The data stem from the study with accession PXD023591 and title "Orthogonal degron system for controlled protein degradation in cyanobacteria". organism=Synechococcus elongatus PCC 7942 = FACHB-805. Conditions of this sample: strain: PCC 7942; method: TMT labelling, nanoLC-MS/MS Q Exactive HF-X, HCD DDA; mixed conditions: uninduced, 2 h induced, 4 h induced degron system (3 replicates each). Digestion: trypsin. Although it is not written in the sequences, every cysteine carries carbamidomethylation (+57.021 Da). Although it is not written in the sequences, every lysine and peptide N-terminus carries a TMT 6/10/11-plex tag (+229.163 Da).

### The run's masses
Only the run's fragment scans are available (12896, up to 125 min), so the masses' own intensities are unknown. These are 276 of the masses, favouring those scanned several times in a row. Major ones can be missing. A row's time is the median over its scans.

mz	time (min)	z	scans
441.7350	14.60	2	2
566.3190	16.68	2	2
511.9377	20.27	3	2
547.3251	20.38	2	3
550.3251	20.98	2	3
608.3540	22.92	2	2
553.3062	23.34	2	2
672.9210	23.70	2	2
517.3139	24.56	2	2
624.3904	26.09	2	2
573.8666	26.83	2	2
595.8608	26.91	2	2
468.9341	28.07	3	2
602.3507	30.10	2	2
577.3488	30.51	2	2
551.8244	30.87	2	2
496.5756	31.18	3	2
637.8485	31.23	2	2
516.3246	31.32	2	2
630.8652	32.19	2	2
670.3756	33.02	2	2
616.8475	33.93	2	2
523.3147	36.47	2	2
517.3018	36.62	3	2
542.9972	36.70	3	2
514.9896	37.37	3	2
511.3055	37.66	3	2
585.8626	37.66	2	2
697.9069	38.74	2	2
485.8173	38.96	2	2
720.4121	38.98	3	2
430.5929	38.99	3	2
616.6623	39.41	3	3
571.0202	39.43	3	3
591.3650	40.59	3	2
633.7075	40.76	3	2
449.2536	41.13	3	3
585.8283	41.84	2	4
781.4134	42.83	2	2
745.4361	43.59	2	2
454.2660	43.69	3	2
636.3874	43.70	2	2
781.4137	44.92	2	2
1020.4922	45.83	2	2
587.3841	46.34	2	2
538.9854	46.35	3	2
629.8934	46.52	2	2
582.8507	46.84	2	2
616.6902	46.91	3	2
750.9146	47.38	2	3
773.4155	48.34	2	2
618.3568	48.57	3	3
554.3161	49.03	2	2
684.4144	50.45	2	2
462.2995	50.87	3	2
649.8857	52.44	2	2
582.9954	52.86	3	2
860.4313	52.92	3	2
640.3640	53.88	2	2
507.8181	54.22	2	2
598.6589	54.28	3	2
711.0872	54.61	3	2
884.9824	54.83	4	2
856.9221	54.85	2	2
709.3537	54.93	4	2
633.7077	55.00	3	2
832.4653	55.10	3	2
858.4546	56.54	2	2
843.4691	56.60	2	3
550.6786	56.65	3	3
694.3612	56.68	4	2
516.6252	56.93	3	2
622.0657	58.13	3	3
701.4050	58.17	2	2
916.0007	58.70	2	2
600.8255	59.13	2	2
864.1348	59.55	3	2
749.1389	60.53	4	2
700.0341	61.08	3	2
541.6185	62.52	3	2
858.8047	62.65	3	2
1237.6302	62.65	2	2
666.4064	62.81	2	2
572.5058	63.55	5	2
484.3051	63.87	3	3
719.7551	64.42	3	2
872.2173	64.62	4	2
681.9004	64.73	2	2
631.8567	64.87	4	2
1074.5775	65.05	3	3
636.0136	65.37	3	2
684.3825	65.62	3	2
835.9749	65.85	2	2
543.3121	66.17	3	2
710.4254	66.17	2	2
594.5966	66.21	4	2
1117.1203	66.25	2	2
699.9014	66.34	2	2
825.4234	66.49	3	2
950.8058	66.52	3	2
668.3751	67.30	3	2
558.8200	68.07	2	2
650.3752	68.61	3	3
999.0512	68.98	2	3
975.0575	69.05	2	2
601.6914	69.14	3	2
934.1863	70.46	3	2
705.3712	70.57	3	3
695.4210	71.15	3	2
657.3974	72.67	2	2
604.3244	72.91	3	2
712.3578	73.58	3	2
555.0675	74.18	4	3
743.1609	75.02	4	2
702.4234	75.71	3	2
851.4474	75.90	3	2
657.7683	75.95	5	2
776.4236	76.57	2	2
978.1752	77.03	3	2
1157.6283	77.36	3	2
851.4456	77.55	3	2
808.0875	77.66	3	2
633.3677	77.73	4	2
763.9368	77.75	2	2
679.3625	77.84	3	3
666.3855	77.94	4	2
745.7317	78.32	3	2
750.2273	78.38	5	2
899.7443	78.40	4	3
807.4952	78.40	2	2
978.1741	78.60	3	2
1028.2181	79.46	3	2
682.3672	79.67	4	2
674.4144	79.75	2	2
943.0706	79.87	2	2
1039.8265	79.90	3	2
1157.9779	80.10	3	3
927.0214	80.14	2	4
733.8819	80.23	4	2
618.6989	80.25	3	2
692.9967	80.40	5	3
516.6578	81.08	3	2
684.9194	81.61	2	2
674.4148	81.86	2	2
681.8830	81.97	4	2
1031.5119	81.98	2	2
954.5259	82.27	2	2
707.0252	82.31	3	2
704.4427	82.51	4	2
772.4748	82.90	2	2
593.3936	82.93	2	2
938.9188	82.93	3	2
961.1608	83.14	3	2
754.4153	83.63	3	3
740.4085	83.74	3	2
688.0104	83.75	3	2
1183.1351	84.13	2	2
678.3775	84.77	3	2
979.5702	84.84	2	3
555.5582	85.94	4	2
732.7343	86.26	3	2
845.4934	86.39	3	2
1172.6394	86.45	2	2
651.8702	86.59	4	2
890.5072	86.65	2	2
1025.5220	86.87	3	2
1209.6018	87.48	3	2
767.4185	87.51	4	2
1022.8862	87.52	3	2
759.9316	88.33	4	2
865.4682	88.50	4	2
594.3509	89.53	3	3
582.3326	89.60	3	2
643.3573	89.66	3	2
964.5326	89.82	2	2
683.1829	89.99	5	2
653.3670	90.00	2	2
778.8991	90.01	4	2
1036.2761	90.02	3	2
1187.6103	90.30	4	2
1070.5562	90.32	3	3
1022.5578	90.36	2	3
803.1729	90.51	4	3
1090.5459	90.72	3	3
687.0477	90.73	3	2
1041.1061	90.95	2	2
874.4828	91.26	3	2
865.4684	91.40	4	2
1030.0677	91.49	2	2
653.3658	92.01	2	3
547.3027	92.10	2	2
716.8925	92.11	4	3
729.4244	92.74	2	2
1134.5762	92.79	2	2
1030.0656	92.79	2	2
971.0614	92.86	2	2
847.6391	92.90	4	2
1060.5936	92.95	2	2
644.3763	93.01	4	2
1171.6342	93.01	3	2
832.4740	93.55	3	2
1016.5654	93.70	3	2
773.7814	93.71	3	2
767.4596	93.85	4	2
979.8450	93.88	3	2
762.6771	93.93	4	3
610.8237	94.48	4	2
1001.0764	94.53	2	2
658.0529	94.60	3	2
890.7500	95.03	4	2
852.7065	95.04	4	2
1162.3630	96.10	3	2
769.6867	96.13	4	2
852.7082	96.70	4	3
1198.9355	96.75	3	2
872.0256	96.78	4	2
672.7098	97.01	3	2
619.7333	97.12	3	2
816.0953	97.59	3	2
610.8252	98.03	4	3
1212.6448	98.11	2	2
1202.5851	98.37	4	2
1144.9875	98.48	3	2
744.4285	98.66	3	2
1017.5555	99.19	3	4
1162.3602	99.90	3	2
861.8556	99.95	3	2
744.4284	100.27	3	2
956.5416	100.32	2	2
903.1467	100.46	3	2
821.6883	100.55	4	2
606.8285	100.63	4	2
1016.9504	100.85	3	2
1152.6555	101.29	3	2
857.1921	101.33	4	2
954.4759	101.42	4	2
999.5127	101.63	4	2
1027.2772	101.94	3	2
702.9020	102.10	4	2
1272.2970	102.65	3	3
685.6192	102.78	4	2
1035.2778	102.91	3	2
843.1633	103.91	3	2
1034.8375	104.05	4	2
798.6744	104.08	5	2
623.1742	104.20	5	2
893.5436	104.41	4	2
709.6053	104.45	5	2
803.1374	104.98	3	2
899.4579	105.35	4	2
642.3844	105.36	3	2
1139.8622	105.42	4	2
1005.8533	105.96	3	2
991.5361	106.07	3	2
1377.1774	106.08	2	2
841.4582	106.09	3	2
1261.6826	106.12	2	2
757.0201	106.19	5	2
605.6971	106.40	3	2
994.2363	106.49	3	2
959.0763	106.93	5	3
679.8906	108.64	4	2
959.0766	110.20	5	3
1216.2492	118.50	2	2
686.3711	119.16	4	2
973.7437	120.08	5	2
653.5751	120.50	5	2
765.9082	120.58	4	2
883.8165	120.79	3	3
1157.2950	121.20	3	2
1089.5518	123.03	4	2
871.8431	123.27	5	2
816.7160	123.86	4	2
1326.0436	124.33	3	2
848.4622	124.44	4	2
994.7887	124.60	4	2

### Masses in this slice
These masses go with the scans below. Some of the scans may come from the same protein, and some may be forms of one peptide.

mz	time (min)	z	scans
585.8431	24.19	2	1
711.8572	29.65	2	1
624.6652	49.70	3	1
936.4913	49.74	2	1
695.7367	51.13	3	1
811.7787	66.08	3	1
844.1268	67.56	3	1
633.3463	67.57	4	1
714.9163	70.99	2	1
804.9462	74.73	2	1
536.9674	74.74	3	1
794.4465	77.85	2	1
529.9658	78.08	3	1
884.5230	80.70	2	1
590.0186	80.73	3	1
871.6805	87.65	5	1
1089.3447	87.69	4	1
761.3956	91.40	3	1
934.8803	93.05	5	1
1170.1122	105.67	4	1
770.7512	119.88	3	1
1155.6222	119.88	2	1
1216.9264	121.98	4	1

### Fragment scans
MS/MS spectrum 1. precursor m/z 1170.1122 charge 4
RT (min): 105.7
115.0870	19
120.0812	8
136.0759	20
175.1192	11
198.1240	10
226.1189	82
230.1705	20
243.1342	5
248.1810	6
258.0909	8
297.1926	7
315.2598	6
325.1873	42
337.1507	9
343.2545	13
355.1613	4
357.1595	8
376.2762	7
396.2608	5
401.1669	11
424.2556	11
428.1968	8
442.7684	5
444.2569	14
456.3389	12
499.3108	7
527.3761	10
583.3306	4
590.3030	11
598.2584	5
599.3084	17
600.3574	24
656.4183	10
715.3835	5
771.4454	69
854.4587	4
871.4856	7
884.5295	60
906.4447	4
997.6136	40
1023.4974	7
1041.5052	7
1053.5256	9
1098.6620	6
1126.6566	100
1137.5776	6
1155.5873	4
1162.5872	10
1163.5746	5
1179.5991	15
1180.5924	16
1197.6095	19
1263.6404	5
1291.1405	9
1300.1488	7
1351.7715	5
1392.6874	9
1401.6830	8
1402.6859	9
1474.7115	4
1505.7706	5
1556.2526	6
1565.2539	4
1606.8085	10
First choice: ILAEDLLEPQVVYGYFPCVAVGNSLQLFDPNDRDRPTAR - 90%
From: Methionine synthase (Synpcc7942_1372, Q31NG7)
Fragment ions: b8 = 1126.6566 | PQ internal = 226.1189 | b5 = 771.4454 | b6 = 884.5295 | PQV internal = 325.1873 | b7 = 997.6136 | y5 = 600.3574 | cleaved tag = 230.1705 | Y immonium = 136.0759 | y10 = 1197.6095 | y10++ = 599.3084 | y10-NH3 = 1180.5924 | y10-H2O = 1179.5991 | y4 = 444.2569 | b1 = 343.2545 | b2 = 456.3389 | y1 = 175.1192 | PQVV internal = 424.2556 | y10-H2O++ = 590.3030 | b4 = 656.4183 | b3 = 527.3761 | y21-NH3++ = 1162.5872 | PQ-CO internal = 198.1240 | y23-NH3++ = 1291.1405 | EPQ-H2O internal = 337.1507 | PCVA internal = 428.1968 | PC internal = 258.0909 | PCV internal = 357.1595 | F immonium = 120.0812 | y7 = 871.4856 | a1 = 315.2598 | y27-NH3++ = 1556.2526 | a8 = 1098.6620 | y6 = 715.3835 | PNDRD internal = 598.2584 | b10 = 1351.7715 | LE internal = 243.1342 | EPQ internal = 355.1613 | y5-NH3 = 583.3306 | y7-NH3 = 854.4587 | y26-NH3++ = 1474.7115

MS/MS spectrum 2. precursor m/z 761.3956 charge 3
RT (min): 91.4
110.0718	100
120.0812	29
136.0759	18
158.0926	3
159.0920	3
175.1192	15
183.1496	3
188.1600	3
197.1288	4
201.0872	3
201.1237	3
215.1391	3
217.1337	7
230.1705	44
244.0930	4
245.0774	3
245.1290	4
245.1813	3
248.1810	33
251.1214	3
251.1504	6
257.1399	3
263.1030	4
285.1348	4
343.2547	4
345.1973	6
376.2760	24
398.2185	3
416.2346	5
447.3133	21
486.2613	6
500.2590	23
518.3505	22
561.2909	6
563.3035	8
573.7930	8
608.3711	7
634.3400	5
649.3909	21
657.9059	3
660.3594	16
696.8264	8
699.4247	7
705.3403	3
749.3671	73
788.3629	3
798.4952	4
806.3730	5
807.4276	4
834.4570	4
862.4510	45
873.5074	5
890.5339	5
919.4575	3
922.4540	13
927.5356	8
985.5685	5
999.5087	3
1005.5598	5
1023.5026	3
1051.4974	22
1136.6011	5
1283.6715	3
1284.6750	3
First choice: DAFADLHFMDQLMAAK - 99%
From: Methionine synthase (Synpcc7942_1372, Q31NG7)
Fragment ions: H immonium = 110.0718 | b5 = 749.3671 | b6 = 862.4510 | cleaved tag = 230.1705 | F immonium = 120.0812 | y1 = 376.2760 | b7++ = 500.2590 | y3 = 518.3505 | y4 = 649.3909 | y2 = 447.3133 | b10++ = 696.8264 | b8++ = 573.7930 | b3 = 563.3035 | LH internal = 251.1504 | b1 = 345.1973 | b2 = 416.2346 | y8 = 1136.6011 | b4 = 634.3400 | y6-NH3 = 873.5074 | y7 = 1005.5598 | y6 = 890.5339 | HF internal = 285.1348 | a6 = 834.4570 | DQ internal = 244.0930 | b7 = 999.5087 | HF-CO internal = 257.1399 | LHF internal = 398.2185 | y9 M+1 = 1284.6750 | y9 = 1283.6715

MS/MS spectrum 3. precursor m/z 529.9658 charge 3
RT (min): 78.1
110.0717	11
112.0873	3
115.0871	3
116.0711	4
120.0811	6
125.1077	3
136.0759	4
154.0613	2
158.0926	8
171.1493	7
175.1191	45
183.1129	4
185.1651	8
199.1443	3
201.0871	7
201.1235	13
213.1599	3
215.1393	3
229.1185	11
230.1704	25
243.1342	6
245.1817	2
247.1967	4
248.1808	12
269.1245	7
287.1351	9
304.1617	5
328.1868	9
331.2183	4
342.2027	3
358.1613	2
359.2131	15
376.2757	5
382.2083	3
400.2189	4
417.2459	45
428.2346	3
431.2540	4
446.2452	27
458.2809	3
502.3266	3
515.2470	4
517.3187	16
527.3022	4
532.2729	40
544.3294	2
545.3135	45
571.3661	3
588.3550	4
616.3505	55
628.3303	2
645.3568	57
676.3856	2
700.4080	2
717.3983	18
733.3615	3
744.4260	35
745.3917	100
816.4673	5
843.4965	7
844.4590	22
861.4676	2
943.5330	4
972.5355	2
First choice: ESVAEVVIDLER - 99%
From: Methionine synthase (Synpcc7942_1372, Q31NG7)
Fragment ions: b5 = 745.3917 | y5 = 645.3568 | b4 = 616.3505 | y3 = 417.2459 | y1 = 175.1191 | b3 = 545.3135 | y4 = 532.2729 | y6 = 744.4260 | b2 = 446.2452 | cleaved tag = 230.1704 | b6 = 844.4590 | a5 = 717.3983 | a3 = 517.3187 | b1 = 359.2131 | EV-CO internal = 201.1235 | EV internal = 229.1185 | y2-NH3 = 287.1351 | EVV internal = 328.1868 | VI-CO internal = 185.1651 | y1-NH3 = 158.0926 | AE internal = 201.0871 | VV-CO internal = 171.1493 | y7 = 843.4965 | LE internal = 243.1342 | a6 = 816.4673 | y2 = 304.1617 | y4-NH3 = 515.2470 | b3-H2O = 527.3022 | a4 = 588.3550 | y3-NH3 = 400.2189 | a1 = 331.2183 | b7 = 943.5330 | VI internal = 213.1599 | LE-CO internal = 215.1393 | IDL internal = 342.2027 | R-NH3 immonium = 112.0873 | VV internal = 199.1443 | b2-H2O = 428.2346 | y8 = 972.5355 | DLE internal = 358.1613 | y5-NH3 = 628.3303

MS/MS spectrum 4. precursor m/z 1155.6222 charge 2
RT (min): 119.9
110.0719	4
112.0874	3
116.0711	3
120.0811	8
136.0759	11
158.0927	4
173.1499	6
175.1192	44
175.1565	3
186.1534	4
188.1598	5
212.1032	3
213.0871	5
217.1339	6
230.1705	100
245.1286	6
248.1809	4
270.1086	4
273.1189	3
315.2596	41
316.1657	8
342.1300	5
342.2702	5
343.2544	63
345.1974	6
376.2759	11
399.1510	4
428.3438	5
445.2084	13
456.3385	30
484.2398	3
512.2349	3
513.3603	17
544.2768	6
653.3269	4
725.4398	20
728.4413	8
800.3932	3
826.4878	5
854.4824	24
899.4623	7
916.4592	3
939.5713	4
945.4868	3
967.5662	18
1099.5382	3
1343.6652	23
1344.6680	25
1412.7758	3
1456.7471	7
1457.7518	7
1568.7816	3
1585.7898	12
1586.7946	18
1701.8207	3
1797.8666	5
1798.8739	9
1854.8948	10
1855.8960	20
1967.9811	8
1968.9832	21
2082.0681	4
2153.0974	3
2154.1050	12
First choice: ILGPDEIPFAEVFSYLDR - 99%
From: Methionine synthase (Synpcc7942_1372, Q31NG7)
Fragment ions: cleaved tag = 230.1705 | b1 = 343.2544 | y1 = 175.1192 | a1 = 315.2596 | b2 = 456.3385 | y11 M+1 = 1344.6680 | b6 = 854.4824 | y11 = 1343.6652 | b5 = 725.4398 | y16 M+1 = 1855.8960 | b7 = 967.5662 | y13 M+1 = 1586.7946 | b3 = 513.3603 | PFAE internal = 445.2084 | y13 = 1585.7898 | Y immonium = 136.0759 | y16 = 1854.8948 | y15 M+1 = 1798.8739 | F immonium = 120.0811 | y17 = 1967.9811 | PFA internal = 316.1657 | y7 = 899.4623 | y12 M+1 = 1457.7518 | y12 = 1456.7471 | PF-CO internal = 217.1339 | PF internal = 245.1286 | PFAEV internal = 544.2768 | PDE internal = 342.1300 | y15 = 1797.8666 | PD internal = 213.0871 | a6 = 826.4878 | a2 = 428.3438 | a7 = 939.5713 | GPDE internal = 399.1510 | GPD internal = 270.1086 | y1-NH3 = 158.0927 | y5 = 653.3269 | R-NH3 immonium = 112.0874 | y6 = 800.3932 | y9 = 1099.5382 | y2-NH3 = 273.1189

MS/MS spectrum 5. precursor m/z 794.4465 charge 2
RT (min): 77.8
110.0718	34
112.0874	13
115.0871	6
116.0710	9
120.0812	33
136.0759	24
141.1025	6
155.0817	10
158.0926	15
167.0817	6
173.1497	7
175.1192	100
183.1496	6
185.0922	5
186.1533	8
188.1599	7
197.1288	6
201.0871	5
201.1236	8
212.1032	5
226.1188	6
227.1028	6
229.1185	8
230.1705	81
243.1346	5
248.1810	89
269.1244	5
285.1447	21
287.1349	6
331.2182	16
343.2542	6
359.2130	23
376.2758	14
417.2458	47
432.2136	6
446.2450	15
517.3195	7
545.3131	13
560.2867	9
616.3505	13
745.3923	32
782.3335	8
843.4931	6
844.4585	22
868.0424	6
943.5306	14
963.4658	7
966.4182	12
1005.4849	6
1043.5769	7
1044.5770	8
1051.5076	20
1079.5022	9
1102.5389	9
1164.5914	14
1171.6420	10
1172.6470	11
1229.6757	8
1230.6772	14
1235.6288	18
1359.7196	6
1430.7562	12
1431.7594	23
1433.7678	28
Same neutral mass as scan 3, in a different charge state and at about the same time. Shared peaks include scan 3's b3, b4, b5, b6, b7, y1, y3 and y7.
First choice: ESVAEVVIDLER - 99%
From: Methionine synthase (Synpcc7942_1372, Q31NG7)
Fragment ions: y1 = 175.1192 | cleaved tag = 230.1705 | y3 = 417.2458 | b5 = 745.3923 | b1 = 359.2130 | b6 = 844.4585 | a1 = 331.2182 | b2 = 446.2450 | y1-NH3 = 158.0926 | b7 = 943.5306 | b4 = 616.3505 | R-NH3 immonium = 112.0874 | b3 = 545.3131 | b9 M+1 = 1172.6470 | b9 = 1171.6420 | y11 = 1229.6757 | y9 M+1 = 1044.5770 | a3 = 517.3195 | y9 = 1043.5769 | y2-NH3 = 287.1349 | y7 = 843.4931

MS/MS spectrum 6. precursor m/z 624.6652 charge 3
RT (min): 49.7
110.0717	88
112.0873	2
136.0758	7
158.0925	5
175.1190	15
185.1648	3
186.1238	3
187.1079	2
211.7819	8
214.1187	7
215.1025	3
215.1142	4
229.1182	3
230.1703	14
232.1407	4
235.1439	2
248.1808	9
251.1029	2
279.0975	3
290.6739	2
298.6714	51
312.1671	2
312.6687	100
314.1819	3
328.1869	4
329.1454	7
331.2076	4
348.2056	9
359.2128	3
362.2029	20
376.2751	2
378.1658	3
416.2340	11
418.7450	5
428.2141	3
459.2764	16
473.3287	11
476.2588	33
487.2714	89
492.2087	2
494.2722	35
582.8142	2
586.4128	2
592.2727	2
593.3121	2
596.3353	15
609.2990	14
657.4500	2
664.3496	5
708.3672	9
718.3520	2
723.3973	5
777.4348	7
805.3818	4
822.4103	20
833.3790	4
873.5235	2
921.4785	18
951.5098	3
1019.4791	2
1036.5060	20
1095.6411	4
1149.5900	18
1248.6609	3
First choice: EGAHVLDVNVDYVGR - 99%
From: Methionine synthase (Synpcc7942_1372, Q31NG7)
Fragment ions: b4++ = 312.6687 | b3 = 487.2714 | H immonium = 110.0717 | y4 = 494.2722 | b7++ = 476.2588 | y7 = 822.4103 | b5++ = 362.2029 | y9 = 1036.5060 | y10 = 1149.5900 | y8 = 921.4785 | a3 = 459.2764 | y1 = 175.1190 | cleaved tag = 230.1703 | y5 = 609.2990 | b2 = 416.2340 | y6 = 708.3672 | DVN internal = 329.1454 | Y immonium = 136.0758 | VN internal = 214.1187 | b6++ = 418.7450 | y1-NH3 = 158.0925 | b5 = 723.3973 | y2 = 232.1407 | VLD internal = 328.1869 | y2-NH3 = 215.1142 | y3 = 331.2076 | y7-NH3 = 805.3818 | y11 = 1248.6609 | VDY internal = 378.1658 | DY internal = 279.0975 | b1 = 359.2128 | VN-CO internal = 186.1238 | y3-NH3 = 314.1819 | b7 = 951.5098 | DVNV internal = 428.2141 | LD internal = 229.1182 | DV internal = 215.1025 | DV-CO internal = 187.1079 | b9++ = 582.8142 | R-NH3 immonium = 112.0873 | DY-CO internal = 251.1029 | NVDY internal = 492.2087 | y5-NH3 = 592.2727 | y9-NH3 = 1019.4791
Likely also present: FSEALPK/2 at m/z 625.38, with y1 = 376.2751 | y2 = 473.3287 | y3 = 586.4128 | b3 = 593.3121 | y4 = 657.4500 | b4 = 664.3496 | b5 = 777.4348 | y6 = 873.5235

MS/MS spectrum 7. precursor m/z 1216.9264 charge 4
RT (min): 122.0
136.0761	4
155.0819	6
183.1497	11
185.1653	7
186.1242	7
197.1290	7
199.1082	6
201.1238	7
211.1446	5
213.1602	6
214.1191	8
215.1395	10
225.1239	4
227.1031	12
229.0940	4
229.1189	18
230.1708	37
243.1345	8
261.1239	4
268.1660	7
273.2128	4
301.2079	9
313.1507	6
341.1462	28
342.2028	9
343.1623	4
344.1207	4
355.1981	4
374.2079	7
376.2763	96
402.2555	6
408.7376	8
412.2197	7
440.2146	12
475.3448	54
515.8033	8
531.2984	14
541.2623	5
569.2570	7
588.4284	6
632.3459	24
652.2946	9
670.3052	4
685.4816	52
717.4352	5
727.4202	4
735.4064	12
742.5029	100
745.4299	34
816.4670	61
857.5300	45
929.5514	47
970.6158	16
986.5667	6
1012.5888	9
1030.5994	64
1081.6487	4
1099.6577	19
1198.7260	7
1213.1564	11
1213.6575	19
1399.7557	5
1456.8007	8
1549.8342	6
First choice: ATETLALTPENVETVLDELRPYLIADGGNVELVELDGPIVK - 90%
Fragment ions: y5 = 742.5029 | y1 = 376.2763 | b8 = 1030.5994 | b6 = 816.4670 | y2 = 475.3448 | y4 = 685.4816 | b7 = 929.5514 | y6 = 857.5300 | cleaved tag = 230.1708 | b5 = 745.4299 | PEN internal = 341.1462 | b4 = 632.3459 | y8 = 1099.6577 | b20++ M+1 = 1213.6575 | VE internal = 229.1189 | y7 = 970.6158 | b3 = 531.2984 | PE internal = 227.1031 | PENV internal = 440.2146 | PI-CO internal = 183.1497 | b20++ = 1213.1564 | TL internal = 215.1395 | VEL internal = 342.2028 | b1 = 301.2079 | b8-H2O = 1012.5888 | EL internal = 243.1345 | NV internal = 214.1191 | PENVE internal = 569.2570 | y9 = 1198.7260 | PYL internal = 374.2079 | TV internal = 201.1238 | VL-CO internal = 185.1653 | TL-H2O internal = 197.1290 | GPI internal = 268.1660 | NV-CO internal = 186.1242 | VL internal = 213.1602 | GP internal = 155.0819 | y3 = 588.4284 | TP internal = 199.1082 | b2 = 402.2555 | PI internal = 211.1446 | b23++ = 1399.7557 | a5 = 717.4352 | DGGN internal = 344.1207 | PENVET internal = 670.3052 | PY internal = 261.1239 | GGN internal = 229.0940 | ENV internal = 343.1623 | a1 = 273.2128 | y8-H2O = 1081.6487 | Y immonium = 136.0761 | EL-H2O internal = 225.1239 | b5-H2O = 727.4202

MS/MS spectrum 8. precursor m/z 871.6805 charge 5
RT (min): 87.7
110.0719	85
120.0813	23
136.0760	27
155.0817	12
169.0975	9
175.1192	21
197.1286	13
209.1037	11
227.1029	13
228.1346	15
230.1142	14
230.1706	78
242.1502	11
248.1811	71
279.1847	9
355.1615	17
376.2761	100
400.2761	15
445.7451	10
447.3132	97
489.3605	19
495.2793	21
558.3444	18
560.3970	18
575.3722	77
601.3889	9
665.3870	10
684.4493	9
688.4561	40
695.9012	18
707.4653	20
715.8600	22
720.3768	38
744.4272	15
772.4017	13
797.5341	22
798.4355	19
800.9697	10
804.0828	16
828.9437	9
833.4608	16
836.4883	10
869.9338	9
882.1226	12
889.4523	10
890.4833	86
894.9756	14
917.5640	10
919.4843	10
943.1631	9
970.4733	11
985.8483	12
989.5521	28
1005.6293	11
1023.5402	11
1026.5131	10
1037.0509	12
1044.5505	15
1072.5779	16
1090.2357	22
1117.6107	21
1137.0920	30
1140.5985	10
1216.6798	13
First choice: FVEDLGVQVIGGCCGTKPEHIAQLAEVATQLQAK - 90%
From: Methionine synthase (Synpcc7942_1372, Q31NG7)
Fragment ions: y1 = 376.2761 | y2 = 447.3132 | b6 = 890.4833 | H immonium = 110.0719 | cleaved tag = 230.1706 | y3 = 575.3722 | y4 = 688.4561 | b4 = 720.3768 | b7 = 989.5521 | F immonium = 120.0813 | b8 = 1117.6107 | y3-NH3 = 558.3444 | b5 = 833.4608 | VQ internal = 228.1346 | TQ internal = 230.1142 | PE internal = 227.1029 | b9 = 1216.6798 | QL internal = 242.1502 | y6 = 917.5640

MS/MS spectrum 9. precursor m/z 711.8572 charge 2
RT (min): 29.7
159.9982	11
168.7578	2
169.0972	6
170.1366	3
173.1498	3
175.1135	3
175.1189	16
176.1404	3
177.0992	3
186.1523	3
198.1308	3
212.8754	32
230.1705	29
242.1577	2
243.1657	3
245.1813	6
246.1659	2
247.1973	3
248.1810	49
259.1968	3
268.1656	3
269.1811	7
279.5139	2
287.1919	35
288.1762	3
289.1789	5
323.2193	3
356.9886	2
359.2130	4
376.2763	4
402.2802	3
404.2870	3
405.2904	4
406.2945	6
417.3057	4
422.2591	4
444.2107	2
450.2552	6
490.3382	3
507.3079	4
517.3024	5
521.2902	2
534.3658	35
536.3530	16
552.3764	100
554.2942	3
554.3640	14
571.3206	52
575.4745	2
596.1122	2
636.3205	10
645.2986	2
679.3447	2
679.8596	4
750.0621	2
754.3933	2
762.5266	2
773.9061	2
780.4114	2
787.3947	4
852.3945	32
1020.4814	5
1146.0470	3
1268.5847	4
First choice: GYADTDPAVER - 99%
From: Uncharacterized protein (Synpcc7942_1385, Q31NF4)
Fragment ions: y5 = 571.3206 | b1 = 287.1919 | b6 = 852.3945 | cleaved tag = 230.1705 | y1 = 175.1189 | b4 = 636.3205 | b2 = 450.2552 | b8 = 1020.4814 | y7 = 787.3947 | a2 = 422.2591 | PAV internal = 268.1656 | y5-NH3 = 554.2942 | a1 = 259.1968 | b3 = 521.2902

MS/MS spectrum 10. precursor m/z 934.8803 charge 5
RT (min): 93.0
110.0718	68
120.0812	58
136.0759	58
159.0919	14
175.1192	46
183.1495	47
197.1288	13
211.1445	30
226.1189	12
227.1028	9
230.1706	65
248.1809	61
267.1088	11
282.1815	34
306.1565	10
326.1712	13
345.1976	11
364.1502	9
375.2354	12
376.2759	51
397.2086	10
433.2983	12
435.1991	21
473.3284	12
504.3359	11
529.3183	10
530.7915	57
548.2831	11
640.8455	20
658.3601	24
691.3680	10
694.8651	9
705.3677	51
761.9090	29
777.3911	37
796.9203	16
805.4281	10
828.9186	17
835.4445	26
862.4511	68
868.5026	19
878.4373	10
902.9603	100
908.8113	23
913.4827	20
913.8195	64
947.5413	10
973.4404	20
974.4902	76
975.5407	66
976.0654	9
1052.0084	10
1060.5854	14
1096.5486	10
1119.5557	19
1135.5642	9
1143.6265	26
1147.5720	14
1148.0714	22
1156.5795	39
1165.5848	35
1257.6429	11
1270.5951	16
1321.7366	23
First choice: DALEFGIPAHEIFYDPLALPISTGIEEDRGNGRETIESIR - 90%
From: Methionine synthase (Synpcc7942_1372, Q31NG7)
Fragment ions: b15++ = 974.4902 | b6 = 862.4511 | H immonium = 110.0718 | b7 = 975.5407 | cleaved tag = 230.1706 | Y immonium = 136.0759 | F immonium = 120.0812 | y9++ = 530.7915 | b11++ = 705.3677 | IP-CO internal = 183.1495 | y1 = 175.1192 | y21-NH3++ = 1156.5795 | IPA internal = 282.1815 | IP internal = 211.1445 | b12++ = 761.9090 | b13++ = 835.4445 | b9 = 1143.6265 | b4 = 658.3601 | PAHE internal = 435.1991 | b10++ = 640.8455 | y9 = 1060.5854 | DPL internal = 326.1712 | y3 = 375.2354 | PAHEI internal = 548.2831 | HE internal = 267.1088 | b1 = 345.1976 | PAH internal = 306.1565 | b5 = 805.4281 | a7 = 947.5413 | b3 = 529.3183 | DPLA internal = 397.2086

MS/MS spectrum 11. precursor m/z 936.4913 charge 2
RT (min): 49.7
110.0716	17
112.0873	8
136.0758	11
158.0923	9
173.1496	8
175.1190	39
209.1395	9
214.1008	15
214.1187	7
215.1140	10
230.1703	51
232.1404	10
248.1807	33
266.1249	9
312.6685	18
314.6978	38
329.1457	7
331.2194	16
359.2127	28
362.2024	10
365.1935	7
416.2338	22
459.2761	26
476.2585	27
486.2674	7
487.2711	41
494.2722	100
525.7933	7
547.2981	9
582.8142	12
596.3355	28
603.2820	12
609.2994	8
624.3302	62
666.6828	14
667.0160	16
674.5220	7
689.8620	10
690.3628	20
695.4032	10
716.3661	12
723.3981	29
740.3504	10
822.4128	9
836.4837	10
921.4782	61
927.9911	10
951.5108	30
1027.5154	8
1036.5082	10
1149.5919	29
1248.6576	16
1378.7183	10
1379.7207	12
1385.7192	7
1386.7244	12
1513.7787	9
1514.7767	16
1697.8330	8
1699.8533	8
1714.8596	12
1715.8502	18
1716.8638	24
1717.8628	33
Same neutral mass as scan 6, in a different charge state and at about the same time. Recurring here: that scan's y2, y4, y5, y7, y8, y9, y10 and y11.
First choice: EGAHVLDVNVDYVGR - 99%
From: Methionine synthase (Synpcc7942_1372, Q31NG7)
Fragment ions: y4 = 494.2722 | b4 = 624.3302 | y8 = 921.4782 | cleaved tag = 230.1703 | b3 = 487.2711 | y1 = 175.1190 | b7 = 951.5108 | y10 = 1149.5919 | b5 = 723.3981 | b1 = 359.2127 | a4 = 596.3355 | b7++ = 476.2585 | a3 = 459.2761 | b2 = 416.2338 | y6-H2O = 690.3628 | H immonium = 110.0716 | y11 = 1248.6576 | a1 = 331.2194 | y14 M+1 = 1514.7767 | b9++ = 582.8142 | b11 M+1 = 1379.7207 | Y immonium = 136.0758 | y2 = 232.1404 | y9 = 1036.5082 | b11++ = 689.8620 | a5 = 695.4032 | y2-NH3 = 215.1140 | b11 = 1378.7183 | b6 = 836.4837 | GAH internal = 266.1249 | y14 = 1513.7787 | y1-NH3 = 158.0923 | y7 = 822.4128 | R-NH3 immonium = 112.0873 | y5 = 609.2994 | GAHV internal = 365.1935 | VN internal = 214.1187 | DVN internal = 329.1457 | b8++ = 525.7933 | y12 = 1385.7192

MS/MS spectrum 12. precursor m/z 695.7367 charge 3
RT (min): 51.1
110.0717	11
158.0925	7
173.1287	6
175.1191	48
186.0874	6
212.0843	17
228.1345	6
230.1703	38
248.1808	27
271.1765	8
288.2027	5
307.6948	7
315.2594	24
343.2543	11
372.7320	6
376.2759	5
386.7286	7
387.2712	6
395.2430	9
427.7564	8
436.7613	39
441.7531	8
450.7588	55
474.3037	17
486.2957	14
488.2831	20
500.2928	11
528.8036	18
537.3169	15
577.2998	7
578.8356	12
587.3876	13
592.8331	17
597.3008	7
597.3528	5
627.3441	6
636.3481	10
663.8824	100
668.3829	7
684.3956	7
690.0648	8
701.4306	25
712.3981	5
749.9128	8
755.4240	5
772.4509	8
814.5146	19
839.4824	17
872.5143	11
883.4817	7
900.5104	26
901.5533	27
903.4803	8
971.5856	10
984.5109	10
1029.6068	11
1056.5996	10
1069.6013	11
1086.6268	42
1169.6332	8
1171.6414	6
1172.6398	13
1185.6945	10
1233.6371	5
First choice: RVEASQVGQSLNLSVIR - 99%
From: Uncharacterized serine protease syc0938_d (syc0938_d, P05676)
Fragment ions: b6++ = 450.7588 | y1 = 175.1191 | y10 = 1086.6268 | cleaved tag = 230.1703 | y8 = 901.5533 | b6 = 900.5104 | y6 = 701.4306 | y7 = 814.5146 | b8++ = 528.8036 | y4 = 474.3037 | b9++ = 592.8331 | y5 = 587.3876 | b7++ = 500.2928 | a6 = 872.5143 | y10-NH3 = 1069.6013 | y9 = 1029.6068 | b8 = 1056.5996 | b10++ = 636.3481 | y11 = 1185.6945 | p-NH3+++ = 690.0648 | b5 = 772.4509 | b12++ = 749.9128 | y2-NH3 = 271.1765 | b6-H2O++ = 441.7531 | b3++ = 307.6948 | y1-NH3 = 158.0925 | b5++ = 386.7286 | b6-NH3 = 883.4817 | b10-H2O++ = 627.3441 | QV internal = 228.1345 | GQ internal = 186.0874 | y3 = 387.2712 | b3-NH3 = 597.3528 | b5-NH3 = 755.4240 | y2 = 288.2027

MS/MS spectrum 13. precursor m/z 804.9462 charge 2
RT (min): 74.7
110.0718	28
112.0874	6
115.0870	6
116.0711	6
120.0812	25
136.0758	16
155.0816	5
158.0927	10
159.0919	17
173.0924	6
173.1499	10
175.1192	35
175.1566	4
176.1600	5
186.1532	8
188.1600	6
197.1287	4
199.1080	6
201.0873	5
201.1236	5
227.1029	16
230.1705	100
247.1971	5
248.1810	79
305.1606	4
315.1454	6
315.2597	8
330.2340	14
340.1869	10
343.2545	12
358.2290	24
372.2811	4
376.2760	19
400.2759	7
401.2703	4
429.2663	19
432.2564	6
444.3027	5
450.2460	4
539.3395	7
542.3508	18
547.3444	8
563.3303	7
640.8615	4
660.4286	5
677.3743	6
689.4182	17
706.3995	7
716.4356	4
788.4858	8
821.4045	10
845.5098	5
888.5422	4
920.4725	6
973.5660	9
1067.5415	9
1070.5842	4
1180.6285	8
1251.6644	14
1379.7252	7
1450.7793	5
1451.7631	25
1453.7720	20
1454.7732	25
First choice: QALFVGQWQFR - 99%
From: Methionine synthase (Synpcc7942_1372, Q31NG7)
Fragment ions: cleaved tag = 230.1705 | y1 = 175.1192 | F immonium = 120.0812 | b1 = 358.2290 | b2 = 429.2663 | b3 = 542.3508 | W immonium = 159.0919 | b4 = 689.4182 | a1 = 330.2340 | y10 = 1251.6644 | y1-NH3 = 158.0927 | y6 = 821.4045 | b7 = 973.5660 | y8 = 1067.5415 | b5 = 788.4858 | y9 = 1180.6285 | R-NH3 immonium = 112.0874 | y7 = 920.4725 | b6 = 845.5098 | y3 = 450.2460 | y2-NH3 = 305.1606 | a2 = 401.2703

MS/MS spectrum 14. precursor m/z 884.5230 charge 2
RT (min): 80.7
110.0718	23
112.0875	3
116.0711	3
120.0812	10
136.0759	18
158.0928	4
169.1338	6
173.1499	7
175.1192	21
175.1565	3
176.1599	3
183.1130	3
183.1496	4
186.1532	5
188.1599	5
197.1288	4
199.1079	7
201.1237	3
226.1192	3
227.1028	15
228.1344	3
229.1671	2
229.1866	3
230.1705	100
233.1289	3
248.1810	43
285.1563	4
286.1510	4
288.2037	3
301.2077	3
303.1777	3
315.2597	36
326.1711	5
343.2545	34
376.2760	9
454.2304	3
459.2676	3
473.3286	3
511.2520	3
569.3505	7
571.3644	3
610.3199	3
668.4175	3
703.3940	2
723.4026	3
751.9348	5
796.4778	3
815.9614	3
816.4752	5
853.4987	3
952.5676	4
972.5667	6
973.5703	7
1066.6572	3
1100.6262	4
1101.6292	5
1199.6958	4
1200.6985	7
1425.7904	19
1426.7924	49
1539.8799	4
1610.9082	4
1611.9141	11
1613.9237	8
First choice: LPEVQGVLIMGVQR - 99%
From: Uncharacterized serine protease syc0938_d (syc0938_d, P05676)
Fragment ions: cleaved tag = 230.1705 | a1 = 315.2597 | b1 = 343.2545 | y1 = 175.1192 | y13 = 1425.7904 | y9 M+1 = 973.5703 | b3 = 569.3505 | y9 = 972.5667 | PEV internal = 326.1711 | y10 M+1 = 1101.6292 | y7 = 816.4752 | y2-NH3 = 286.1510 | y10 = 1100.6262 | y11 = 1199.6958 | b7 = 952.5676 | y1-NH3 = 158.0928 | VQG internal = 285.1563 | PEVQ internal = 454.2304 | b6 = 853.4987 | y2 = 303.1777 | y4 = 459.2676 | PEVQG internal = 511.2520 | b4 = 668.4175 | b5 = 796.4778 | PEVQGV internal = 610.3199 | R-NH3 immonium = 112.0875 | y6 = 703.3940

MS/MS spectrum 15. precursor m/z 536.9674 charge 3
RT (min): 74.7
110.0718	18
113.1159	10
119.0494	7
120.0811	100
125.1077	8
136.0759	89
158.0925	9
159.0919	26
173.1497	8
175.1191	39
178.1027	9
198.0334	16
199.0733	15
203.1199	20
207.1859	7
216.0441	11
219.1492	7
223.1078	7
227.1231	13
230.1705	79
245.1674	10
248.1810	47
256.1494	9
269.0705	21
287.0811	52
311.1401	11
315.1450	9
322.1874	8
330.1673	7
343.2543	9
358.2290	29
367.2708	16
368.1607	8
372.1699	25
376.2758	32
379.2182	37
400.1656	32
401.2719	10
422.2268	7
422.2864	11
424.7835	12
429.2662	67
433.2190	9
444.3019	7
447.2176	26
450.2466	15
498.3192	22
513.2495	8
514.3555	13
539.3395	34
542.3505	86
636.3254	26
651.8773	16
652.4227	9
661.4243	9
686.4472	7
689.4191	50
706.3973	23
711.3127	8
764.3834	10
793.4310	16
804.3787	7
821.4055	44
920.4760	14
Same neutral mass as scan 13, at another charge and at about the same time. Shared peaks include that scan's b1, b2, b3, b4, y1, y3, y6 and y7.
First choice: QALFVGQWQFR - 99%
From: Methionine synthase (Synpcc7942_1372, Q31NG7)
Fragment ions: F immonium = 120.0811 | b3 = 542.3505 | cleaved tag = 230.1705 | b2 = 429.2662 | b4 = 689.4191 | y6 = 821.4055 | y1 = 175.1191 | b1 = 358.2290 | W immonium = 159.0919 | y4 = 636.3254 | GQW internal = 372.1699 | y3 = 450.2466 | y7 = 920.4760 | a3 = 514.3555 | y5 = 764.3834 | a2 = 401.2719 | y3-NH3 = 433.2190 | y1-NH3 = 158.0925 | a4 = 661.4243 | y2 = 322.1874 | y6-NH3 = 804.3787

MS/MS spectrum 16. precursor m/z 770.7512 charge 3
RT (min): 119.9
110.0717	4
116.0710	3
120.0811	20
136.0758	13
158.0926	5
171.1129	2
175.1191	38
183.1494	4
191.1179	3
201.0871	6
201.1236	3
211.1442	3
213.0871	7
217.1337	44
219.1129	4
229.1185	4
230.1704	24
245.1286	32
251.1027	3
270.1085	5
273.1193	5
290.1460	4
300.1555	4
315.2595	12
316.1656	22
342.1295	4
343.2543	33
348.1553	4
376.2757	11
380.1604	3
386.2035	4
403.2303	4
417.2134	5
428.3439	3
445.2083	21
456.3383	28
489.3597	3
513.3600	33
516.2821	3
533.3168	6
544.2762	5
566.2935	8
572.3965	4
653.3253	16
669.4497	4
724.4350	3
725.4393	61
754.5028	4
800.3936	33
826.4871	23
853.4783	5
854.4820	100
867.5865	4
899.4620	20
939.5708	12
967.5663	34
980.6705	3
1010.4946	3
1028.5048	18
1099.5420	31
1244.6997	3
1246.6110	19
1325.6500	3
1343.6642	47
Same neutral mass as scan 4, in a different charge state and at about the same time. The peaks in common include that scan's b6, b7, y1, y5, y6, y7, y9 and y11.
First choice: ILGPDEIPFAEVFSYLDR - 99%
From: Methionine synthase (Synpcc7942_1372, Q31NG7)
Fragment ions: b6 = 854.4820 | b5 = 725.4393 | y11 = 1343.6642 | PF-CO internal = 217.1337 | y1 = 175.1191 | b7 = 967.5663 | b3 = 513.3600 | y6 = 800.3936 | b1 = 343.2543 | PF internal = 245.1286 | y9 = 1099.5420 | b2 = 456.3383 | cleaved tag = 230.1704 | a6 = 826.4871 | PFA internal = 316.1656 | PFAE internal = 445.2083 | y7 = 899.4620 | F immonium = 120.0811 | y10 = 1246.6110 | y8 = 1028.5048 | y5 = 653.3253 | Y immonium = 136.0758 | a1 = 315.2595 | a7 = 939.5708 | y4 = 566.2935 | PD internal = 213.0871 | AE internal = 201.0871 | y2-NH3 = 273.1193 | GPD internal = 270.1085 | PFAEV internal = 544.2762 | y1-NH3 = 158.0926 | IP-CO internal = 183.1494 | y3 = 403.2303 | y2 = 290.1460 | y3-NH3 = 386.2035 | FAE internal = 348.1553 | AEV internal = 300.1555 | PDE internal = 342.1295 | FA internal = 219.1129 | EV internal = 229.1185 | IP internal = 211.1442 | SY internal = 251.1027 | a2 = 428.3439 | EV-CO internal = 201.1236 | y8-H2O = 1010.4946 | y11-H2O = 1325.6500 | FA-CO internal = 191.1179 | LG internal = 171.1129

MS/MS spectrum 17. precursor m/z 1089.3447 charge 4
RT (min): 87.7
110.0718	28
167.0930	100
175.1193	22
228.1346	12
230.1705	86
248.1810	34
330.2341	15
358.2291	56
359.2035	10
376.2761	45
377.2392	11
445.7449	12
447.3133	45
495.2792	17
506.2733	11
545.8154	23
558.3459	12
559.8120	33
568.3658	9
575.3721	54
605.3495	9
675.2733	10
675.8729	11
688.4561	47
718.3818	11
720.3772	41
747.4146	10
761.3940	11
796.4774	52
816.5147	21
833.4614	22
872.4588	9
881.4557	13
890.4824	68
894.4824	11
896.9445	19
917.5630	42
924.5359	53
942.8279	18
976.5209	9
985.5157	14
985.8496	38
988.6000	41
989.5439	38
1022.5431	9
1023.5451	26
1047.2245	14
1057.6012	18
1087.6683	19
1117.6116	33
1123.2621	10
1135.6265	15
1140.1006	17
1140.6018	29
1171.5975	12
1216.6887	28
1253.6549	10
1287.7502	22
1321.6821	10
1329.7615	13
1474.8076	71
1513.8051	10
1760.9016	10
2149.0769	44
Same neutral mass as scan 8, at another charge and at about the same time. Recurring here: scan 8's b7, b8, b9, y1, y2, y3, y4 and y6.
First choice: FVEDLGVQVIGGCCGTKPEHIAQLAEVATQLQAK - 99%
From: Methionine synthase (Synpcc7942_1372, Q31NG7)
Fragment ions: cleaved tag = 230.1705 | b6 = 890.4824 | y3 = 575.3721 | y4 = 688.4561 | y1 = 376.2761 | y2 = 447.3133 | y6 = 917.5630 | y7 = 988.6000 | b4 = 720.3772 | b23+++ M+1 = 985.8496 | b7 = 989.5439 | b8 = 1117.6116 | b17++ M+1 = 1140.6018 | b9 = 1216.6887 | H immonium = 110.0718 | b5 = 833.4614 | y10 = 1287.7502 | y5 = 816.5147 | y8 = 1087.6683 | b22+++ = 942.8279 | b17++ = 1140.1006 | b23+++ = 985.5157 | b10 = 1329.7615 | b20+++ = 881.4557 | VQ internal = 228.1346 | y3-NH3 = 558.3459 | b1 = 377.2392 | b20++ = 1321.6821 | b3 = 605.3495

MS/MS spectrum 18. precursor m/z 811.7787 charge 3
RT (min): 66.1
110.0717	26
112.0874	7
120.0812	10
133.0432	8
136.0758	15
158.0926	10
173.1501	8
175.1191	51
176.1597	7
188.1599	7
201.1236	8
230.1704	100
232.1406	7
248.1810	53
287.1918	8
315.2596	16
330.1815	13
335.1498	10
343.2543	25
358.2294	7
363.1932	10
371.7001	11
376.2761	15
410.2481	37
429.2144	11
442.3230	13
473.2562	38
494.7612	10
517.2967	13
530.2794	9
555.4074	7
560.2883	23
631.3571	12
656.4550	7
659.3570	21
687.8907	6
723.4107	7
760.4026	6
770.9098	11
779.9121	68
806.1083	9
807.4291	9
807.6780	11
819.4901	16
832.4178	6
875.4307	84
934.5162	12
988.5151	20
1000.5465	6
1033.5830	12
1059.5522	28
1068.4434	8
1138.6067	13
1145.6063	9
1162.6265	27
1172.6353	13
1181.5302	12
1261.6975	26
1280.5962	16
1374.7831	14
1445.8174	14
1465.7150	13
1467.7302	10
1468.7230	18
First choice: GADSVTDLALVEVDTKGER - 99%
From: Uncharacterized serine protease syc0938_d (syc0938_d, P05676)
Fragment ions: cleaved tag = 230.1704 | b7 = 875.4307 | y1 = 175.1191 | b3 = 473.2562 | y5++ = 410.2481 | b9 = 1059.5522 | y8 = 1162.6265 | y9 = 1261.6975 | b4 = 560.2883 | b5 = 659.3570 | b8 = 988.5151 | y5 = 819.4901 | y11 = 1445.8174 | y10 = 1374.7831 | y7++ = 517.2967 | b10 = 1172.6353 | y7 = 1033.5830 | y6 = 934.5162 | y9++ = 631.3571 | y1-NH3 = 158.0926 | p-NH3+++ = 806.1083 | y8-NH3 = 1145.6063 | b1 = 287.1918 | VT internal = 201.1236 | y11++ = 723.4107 | R-NH3 immonium = 112.0874 | b2 = 358.2294 | y10++ = 687.8907 | b6 = 760.4026
Likely also present: IVITLECTECR/2 at m/z 811.92, with y2 = 335.1498 | b2 = 442.3230 | b3 = 555.4074 | b4 = 656.4550 | y8 = 1068.4434 | y9 = 1181.5302 | y10 = 1280.5962

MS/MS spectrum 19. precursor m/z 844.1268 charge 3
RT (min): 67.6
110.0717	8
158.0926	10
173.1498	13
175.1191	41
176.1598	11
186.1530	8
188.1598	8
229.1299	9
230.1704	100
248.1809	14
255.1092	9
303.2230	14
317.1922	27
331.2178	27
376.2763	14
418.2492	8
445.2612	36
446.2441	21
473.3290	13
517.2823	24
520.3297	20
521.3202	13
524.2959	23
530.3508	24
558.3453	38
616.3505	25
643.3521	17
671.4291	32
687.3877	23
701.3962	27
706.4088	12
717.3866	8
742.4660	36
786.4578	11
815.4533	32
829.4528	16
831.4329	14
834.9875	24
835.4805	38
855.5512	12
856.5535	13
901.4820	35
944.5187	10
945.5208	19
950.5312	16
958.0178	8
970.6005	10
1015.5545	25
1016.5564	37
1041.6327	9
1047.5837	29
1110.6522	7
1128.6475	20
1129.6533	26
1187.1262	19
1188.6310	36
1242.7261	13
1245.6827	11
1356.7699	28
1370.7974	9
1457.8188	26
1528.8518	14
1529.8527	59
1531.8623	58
First choice: SEAVAVDIDRPTPPFWGSK - 99%
From: Methionine synthase (Synpcc7942_1372, Q31NG7)
Fragment ions: cleaved tag = 230.1704 | b7 = 901.4820 | y12++ = 815.4533 | y7 = 1047.5837 | y10++ = 701.3962 | b4 = 616.3505 | b3 = 517.2823 | y7++ = 524.2959 | b5 = 687.3877 | b2 = 446.2441 | y3 = 520.3297 | b10++ = 643.3521 | y6 = 950.5312 | y1 = 376.2763 | y4 = 706.4088 | y9 = 1245.6827 | b6 = 786.4578 | a2 = 418.2492 | y15++ = 958.0178
Likely also present: TNLLALNASIEAAR/2 at m/z 843.49, with y1 = 175.1191 | y3 = 317.1922 | b2 = 445.2612 | b3 = 558.3453 | b4 = 671.4291 | y7 = 717.3866 | b5 = 742.4660 | y8 = 831.4329 | b6 = 855.5512 | y9 = 944.5187 | y10 = 1015.5545

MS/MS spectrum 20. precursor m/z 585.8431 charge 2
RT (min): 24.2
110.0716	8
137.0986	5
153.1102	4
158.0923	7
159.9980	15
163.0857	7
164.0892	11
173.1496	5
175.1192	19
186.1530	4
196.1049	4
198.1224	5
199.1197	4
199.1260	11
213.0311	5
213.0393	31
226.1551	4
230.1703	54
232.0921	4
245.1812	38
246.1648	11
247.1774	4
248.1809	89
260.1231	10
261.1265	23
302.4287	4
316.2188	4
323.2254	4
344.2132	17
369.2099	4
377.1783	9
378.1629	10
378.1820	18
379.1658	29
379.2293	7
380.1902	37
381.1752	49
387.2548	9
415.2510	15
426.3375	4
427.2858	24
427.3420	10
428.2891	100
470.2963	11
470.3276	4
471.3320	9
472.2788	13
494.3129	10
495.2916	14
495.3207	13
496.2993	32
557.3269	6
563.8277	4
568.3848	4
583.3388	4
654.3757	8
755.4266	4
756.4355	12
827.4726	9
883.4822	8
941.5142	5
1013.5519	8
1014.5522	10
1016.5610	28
First choice: NAPAATAGLR - 90%
From: Uncharacterized serine protease syc0938_d (syc0938_d, P05676)
Fragment ions: cleaved tag = 230.1703 | y1 = 175.1192 | b1 = 344.2132 | b2 = 415.2510 | y8 = 756.4355 | a2 = 387.2548 | y9 = 827.4726 | b8 = 883.4822 | b5 = 654.3757 | y1-NH3 = 158.0923 | b4 = 583.3388 | b6 = 755.4266 | a1 = 316.2188

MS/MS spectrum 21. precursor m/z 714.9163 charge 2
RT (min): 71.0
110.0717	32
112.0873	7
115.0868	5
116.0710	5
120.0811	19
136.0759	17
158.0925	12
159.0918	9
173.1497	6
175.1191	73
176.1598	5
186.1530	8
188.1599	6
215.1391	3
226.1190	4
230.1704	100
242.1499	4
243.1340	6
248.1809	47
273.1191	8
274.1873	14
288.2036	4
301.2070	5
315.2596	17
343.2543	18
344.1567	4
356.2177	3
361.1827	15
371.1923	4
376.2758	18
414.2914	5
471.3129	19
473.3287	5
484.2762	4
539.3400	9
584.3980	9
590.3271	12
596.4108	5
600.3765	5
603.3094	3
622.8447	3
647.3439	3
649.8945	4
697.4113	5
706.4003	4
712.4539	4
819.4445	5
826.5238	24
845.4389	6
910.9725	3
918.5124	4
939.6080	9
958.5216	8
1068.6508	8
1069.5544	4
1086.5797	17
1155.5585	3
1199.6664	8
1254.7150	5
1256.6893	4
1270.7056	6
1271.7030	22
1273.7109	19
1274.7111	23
First choice: IQLELLEADR - 99%
From: Methionine synthase (Synpcc7942_1372, Q31NG7)
Fragment ions: cleaved tag = 230.1704 | y1 = 175.1191 | b5 = 826.5238 | b2 = 471.3129 | b1 = 343.2543 | y9 = 1086.5797 | a1 = 315.2596 | y3 = 361.1827 | y1-NH3 = 158.0925 | b3 = 584.3980 | b6 = 939.6080 | b7 = 1068.6508 | y8 = 958.5216 | y2-NH3 = 273.1191 | R-NH3 immonium = 112.0873 | y7 = 845.4389 | b9 = 1254.7150 | y9-NH3 = 1069.5544 | y3-NH3 = 344.1567 | QLE internal = 371.1923 | p-NH3++ = 706.4003 | QLEL internal = 484.2762 | y5 = 603.3094 | LEL internal = 356.2177

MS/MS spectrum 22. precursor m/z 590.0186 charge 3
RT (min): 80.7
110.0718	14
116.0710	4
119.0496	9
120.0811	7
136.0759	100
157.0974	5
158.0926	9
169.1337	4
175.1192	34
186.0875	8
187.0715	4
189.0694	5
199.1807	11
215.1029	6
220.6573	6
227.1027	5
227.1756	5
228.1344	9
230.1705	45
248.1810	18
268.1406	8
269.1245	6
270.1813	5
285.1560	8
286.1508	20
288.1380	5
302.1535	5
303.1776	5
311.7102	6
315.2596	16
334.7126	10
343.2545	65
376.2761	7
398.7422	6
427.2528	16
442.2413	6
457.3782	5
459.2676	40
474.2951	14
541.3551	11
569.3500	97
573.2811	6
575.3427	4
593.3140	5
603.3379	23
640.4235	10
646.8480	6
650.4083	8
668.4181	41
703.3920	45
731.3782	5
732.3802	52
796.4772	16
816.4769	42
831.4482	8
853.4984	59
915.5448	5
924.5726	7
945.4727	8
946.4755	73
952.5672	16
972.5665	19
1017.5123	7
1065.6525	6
Same neutral mass as scan 14, at another charge and at about the same time. Shared peaks include scan 14's b6, b7, y1, y2, y4, y6, y7 and y9.
First choice: LPEVQGVLIMGVQR - 99%
From: Uncharacterized serine protease syc0938_d (syc0938_d, P05676)
Fragment ions: b3 = 569.3500 | b1 = 343.2545 | b6 = 853.4984 | cleaved tag = 230.1705 | y6 = 703.3920 | y7 = 816.4769 | b4 = 668.4181 | y4 = 459.2676 | y1 = 175.1192 | y2-NH3 = 286.1508 | y9 = 972.5665 | b7 = 952.5672 | b5 = 796.4772 | a1 = 315.2596 | a3 = 541.3551 | LI-CO internal = 199.1807 | a4 = 640.4235 | VQ internal = 228.1344 | y1-NH3 = 158.0926 | QG internal = 186.0875 | VQG internal = 285.1560 | b4-H2O = 650.4083 | a7 = 924.5726 | b8 = 1065.6525 | y5-NH3 = 573.2811 | y4-NH3 = 442.2413 | LI internal = 227.1756 | GVL internal = 270.1813 | MG internal = 189.0694 | PE internal = 227.1027 | y2 = 303.1776 | y8 = 915.5448 | IMG internal = 302.1535 | MGV internal = 288.1380 | GV internal = 157.0974

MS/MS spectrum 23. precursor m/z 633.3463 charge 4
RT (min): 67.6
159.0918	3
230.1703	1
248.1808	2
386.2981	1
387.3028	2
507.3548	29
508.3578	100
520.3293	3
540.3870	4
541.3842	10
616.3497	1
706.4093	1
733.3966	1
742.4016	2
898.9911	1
The same neutral mass as scan 19, at another charge and at about the same time. Shared peaks include that scan's b4, y3 and y4.
First choice: SEAVAVDIDRPTPPFWGSK - 60%
From: Methionine synthase (Synpcc7942_1372, Q31NG7), if the peptide is right
Fragment ions: W immonium = 159.0918 | y3 = 520.3293 | b12++ = 742.4016 | cleaved tag = 230.1703 | b12-H2O++ = 733.3966 | b4 = 616.3497 | y4 = 706.4093

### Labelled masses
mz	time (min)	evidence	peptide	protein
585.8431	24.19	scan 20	NAPAATAGLR	syc0938_d
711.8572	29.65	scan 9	GYADTDPAVER	Uncharacterized protein (Q31NF4)
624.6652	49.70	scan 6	EGAHVLDVNVDYVGR	Methionine synthase (Q31NG7)
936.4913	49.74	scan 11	EGAHVLDVNVDYVGR	Methionine synthase (Q31NG7)
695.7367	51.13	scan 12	RVEASQVGQSLNLSVIR	syc0938_d
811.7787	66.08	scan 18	GADSVTDLALVEVDTKGER	syc0938_d
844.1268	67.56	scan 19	SEAVAVDIDRPTPPFWGSK	Methionine synthase (Q31NG7)
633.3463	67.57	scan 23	SEAVAVDIDRPTPPFWGSK (uncertain)	Methionine synthase (Q31NG7), if the peptide is right
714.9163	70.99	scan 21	IQLELLEADR	Methionine synthase (Q31NG7)
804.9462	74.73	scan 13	QALFVGQWQFR	Methionine synthase (Q31NG7)
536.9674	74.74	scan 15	QALFVGQWQFR	Methionine synthase (Q31NG7)
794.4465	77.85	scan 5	ESVAEVVIDLER	Methionine synthase (Q31NG7)
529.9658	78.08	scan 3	ESVAEVVIDLER	Methionine synthase (Q31NG7)
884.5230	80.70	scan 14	LPEVQGVLIMGVQR	syc0938_d
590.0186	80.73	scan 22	LPEVQGVLIMGVQR	syc0938_d
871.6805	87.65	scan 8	FVEDLGVQVIGGCCGTKPEHIAQLAEVATQLQAK	Methionine synthase (Q31NG7)
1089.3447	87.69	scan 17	FVEDLGVQVIGGCCGTKPEHIAQLAEVATQLQAK	Methionine synthase (Q31NG7)
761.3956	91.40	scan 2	DAFADLHFMDQLMAAK	Methionine synthase (Q31NG7)
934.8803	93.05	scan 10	DALEFGIPAHEIFYDPLALPISTGIEEDRGNGRETIESIR	Methionine synthase (Q31NG7)
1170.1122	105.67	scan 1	ILAEDLLEPQVVYGYFPCVAVGNSLQLFDPNDRDRPTAR	Methionine synthase (Q31NG7)
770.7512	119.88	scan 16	ILGPDEIPFAEVFSYLDR	Methionine synthase (Q31NG7)
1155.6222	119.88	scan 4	ILGPDEIPFAEVFSYLDR	Methionine synthase (Q31NG7)
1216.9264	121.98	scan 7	ATETLALTPENVETVLDELRPYLIADGGNVELVELDGPIVK	-

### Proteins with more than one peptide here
- Scans 1, 2, 3, 4, 5, 6, 8, 10, 11, 13, 15, 16, 17, 19 and 21: 10 peptides of Methionine synthase (Synpcc7942_1372, Q31NG7). These scans cover residues 282-315, 389-403, 500-539, 852-867, 903-962, 991-1029 and 1149-1158 of its 1190 residues. Scan 23 may belong here too.
- Scans 12, 14, 18, 20 and 22: 4 peptides of Uncharacterized serine protease syc0938_d (syc0938_d, P05676). These scans cover residues 165-183, 328-351 and 373-389 of its 406 residues.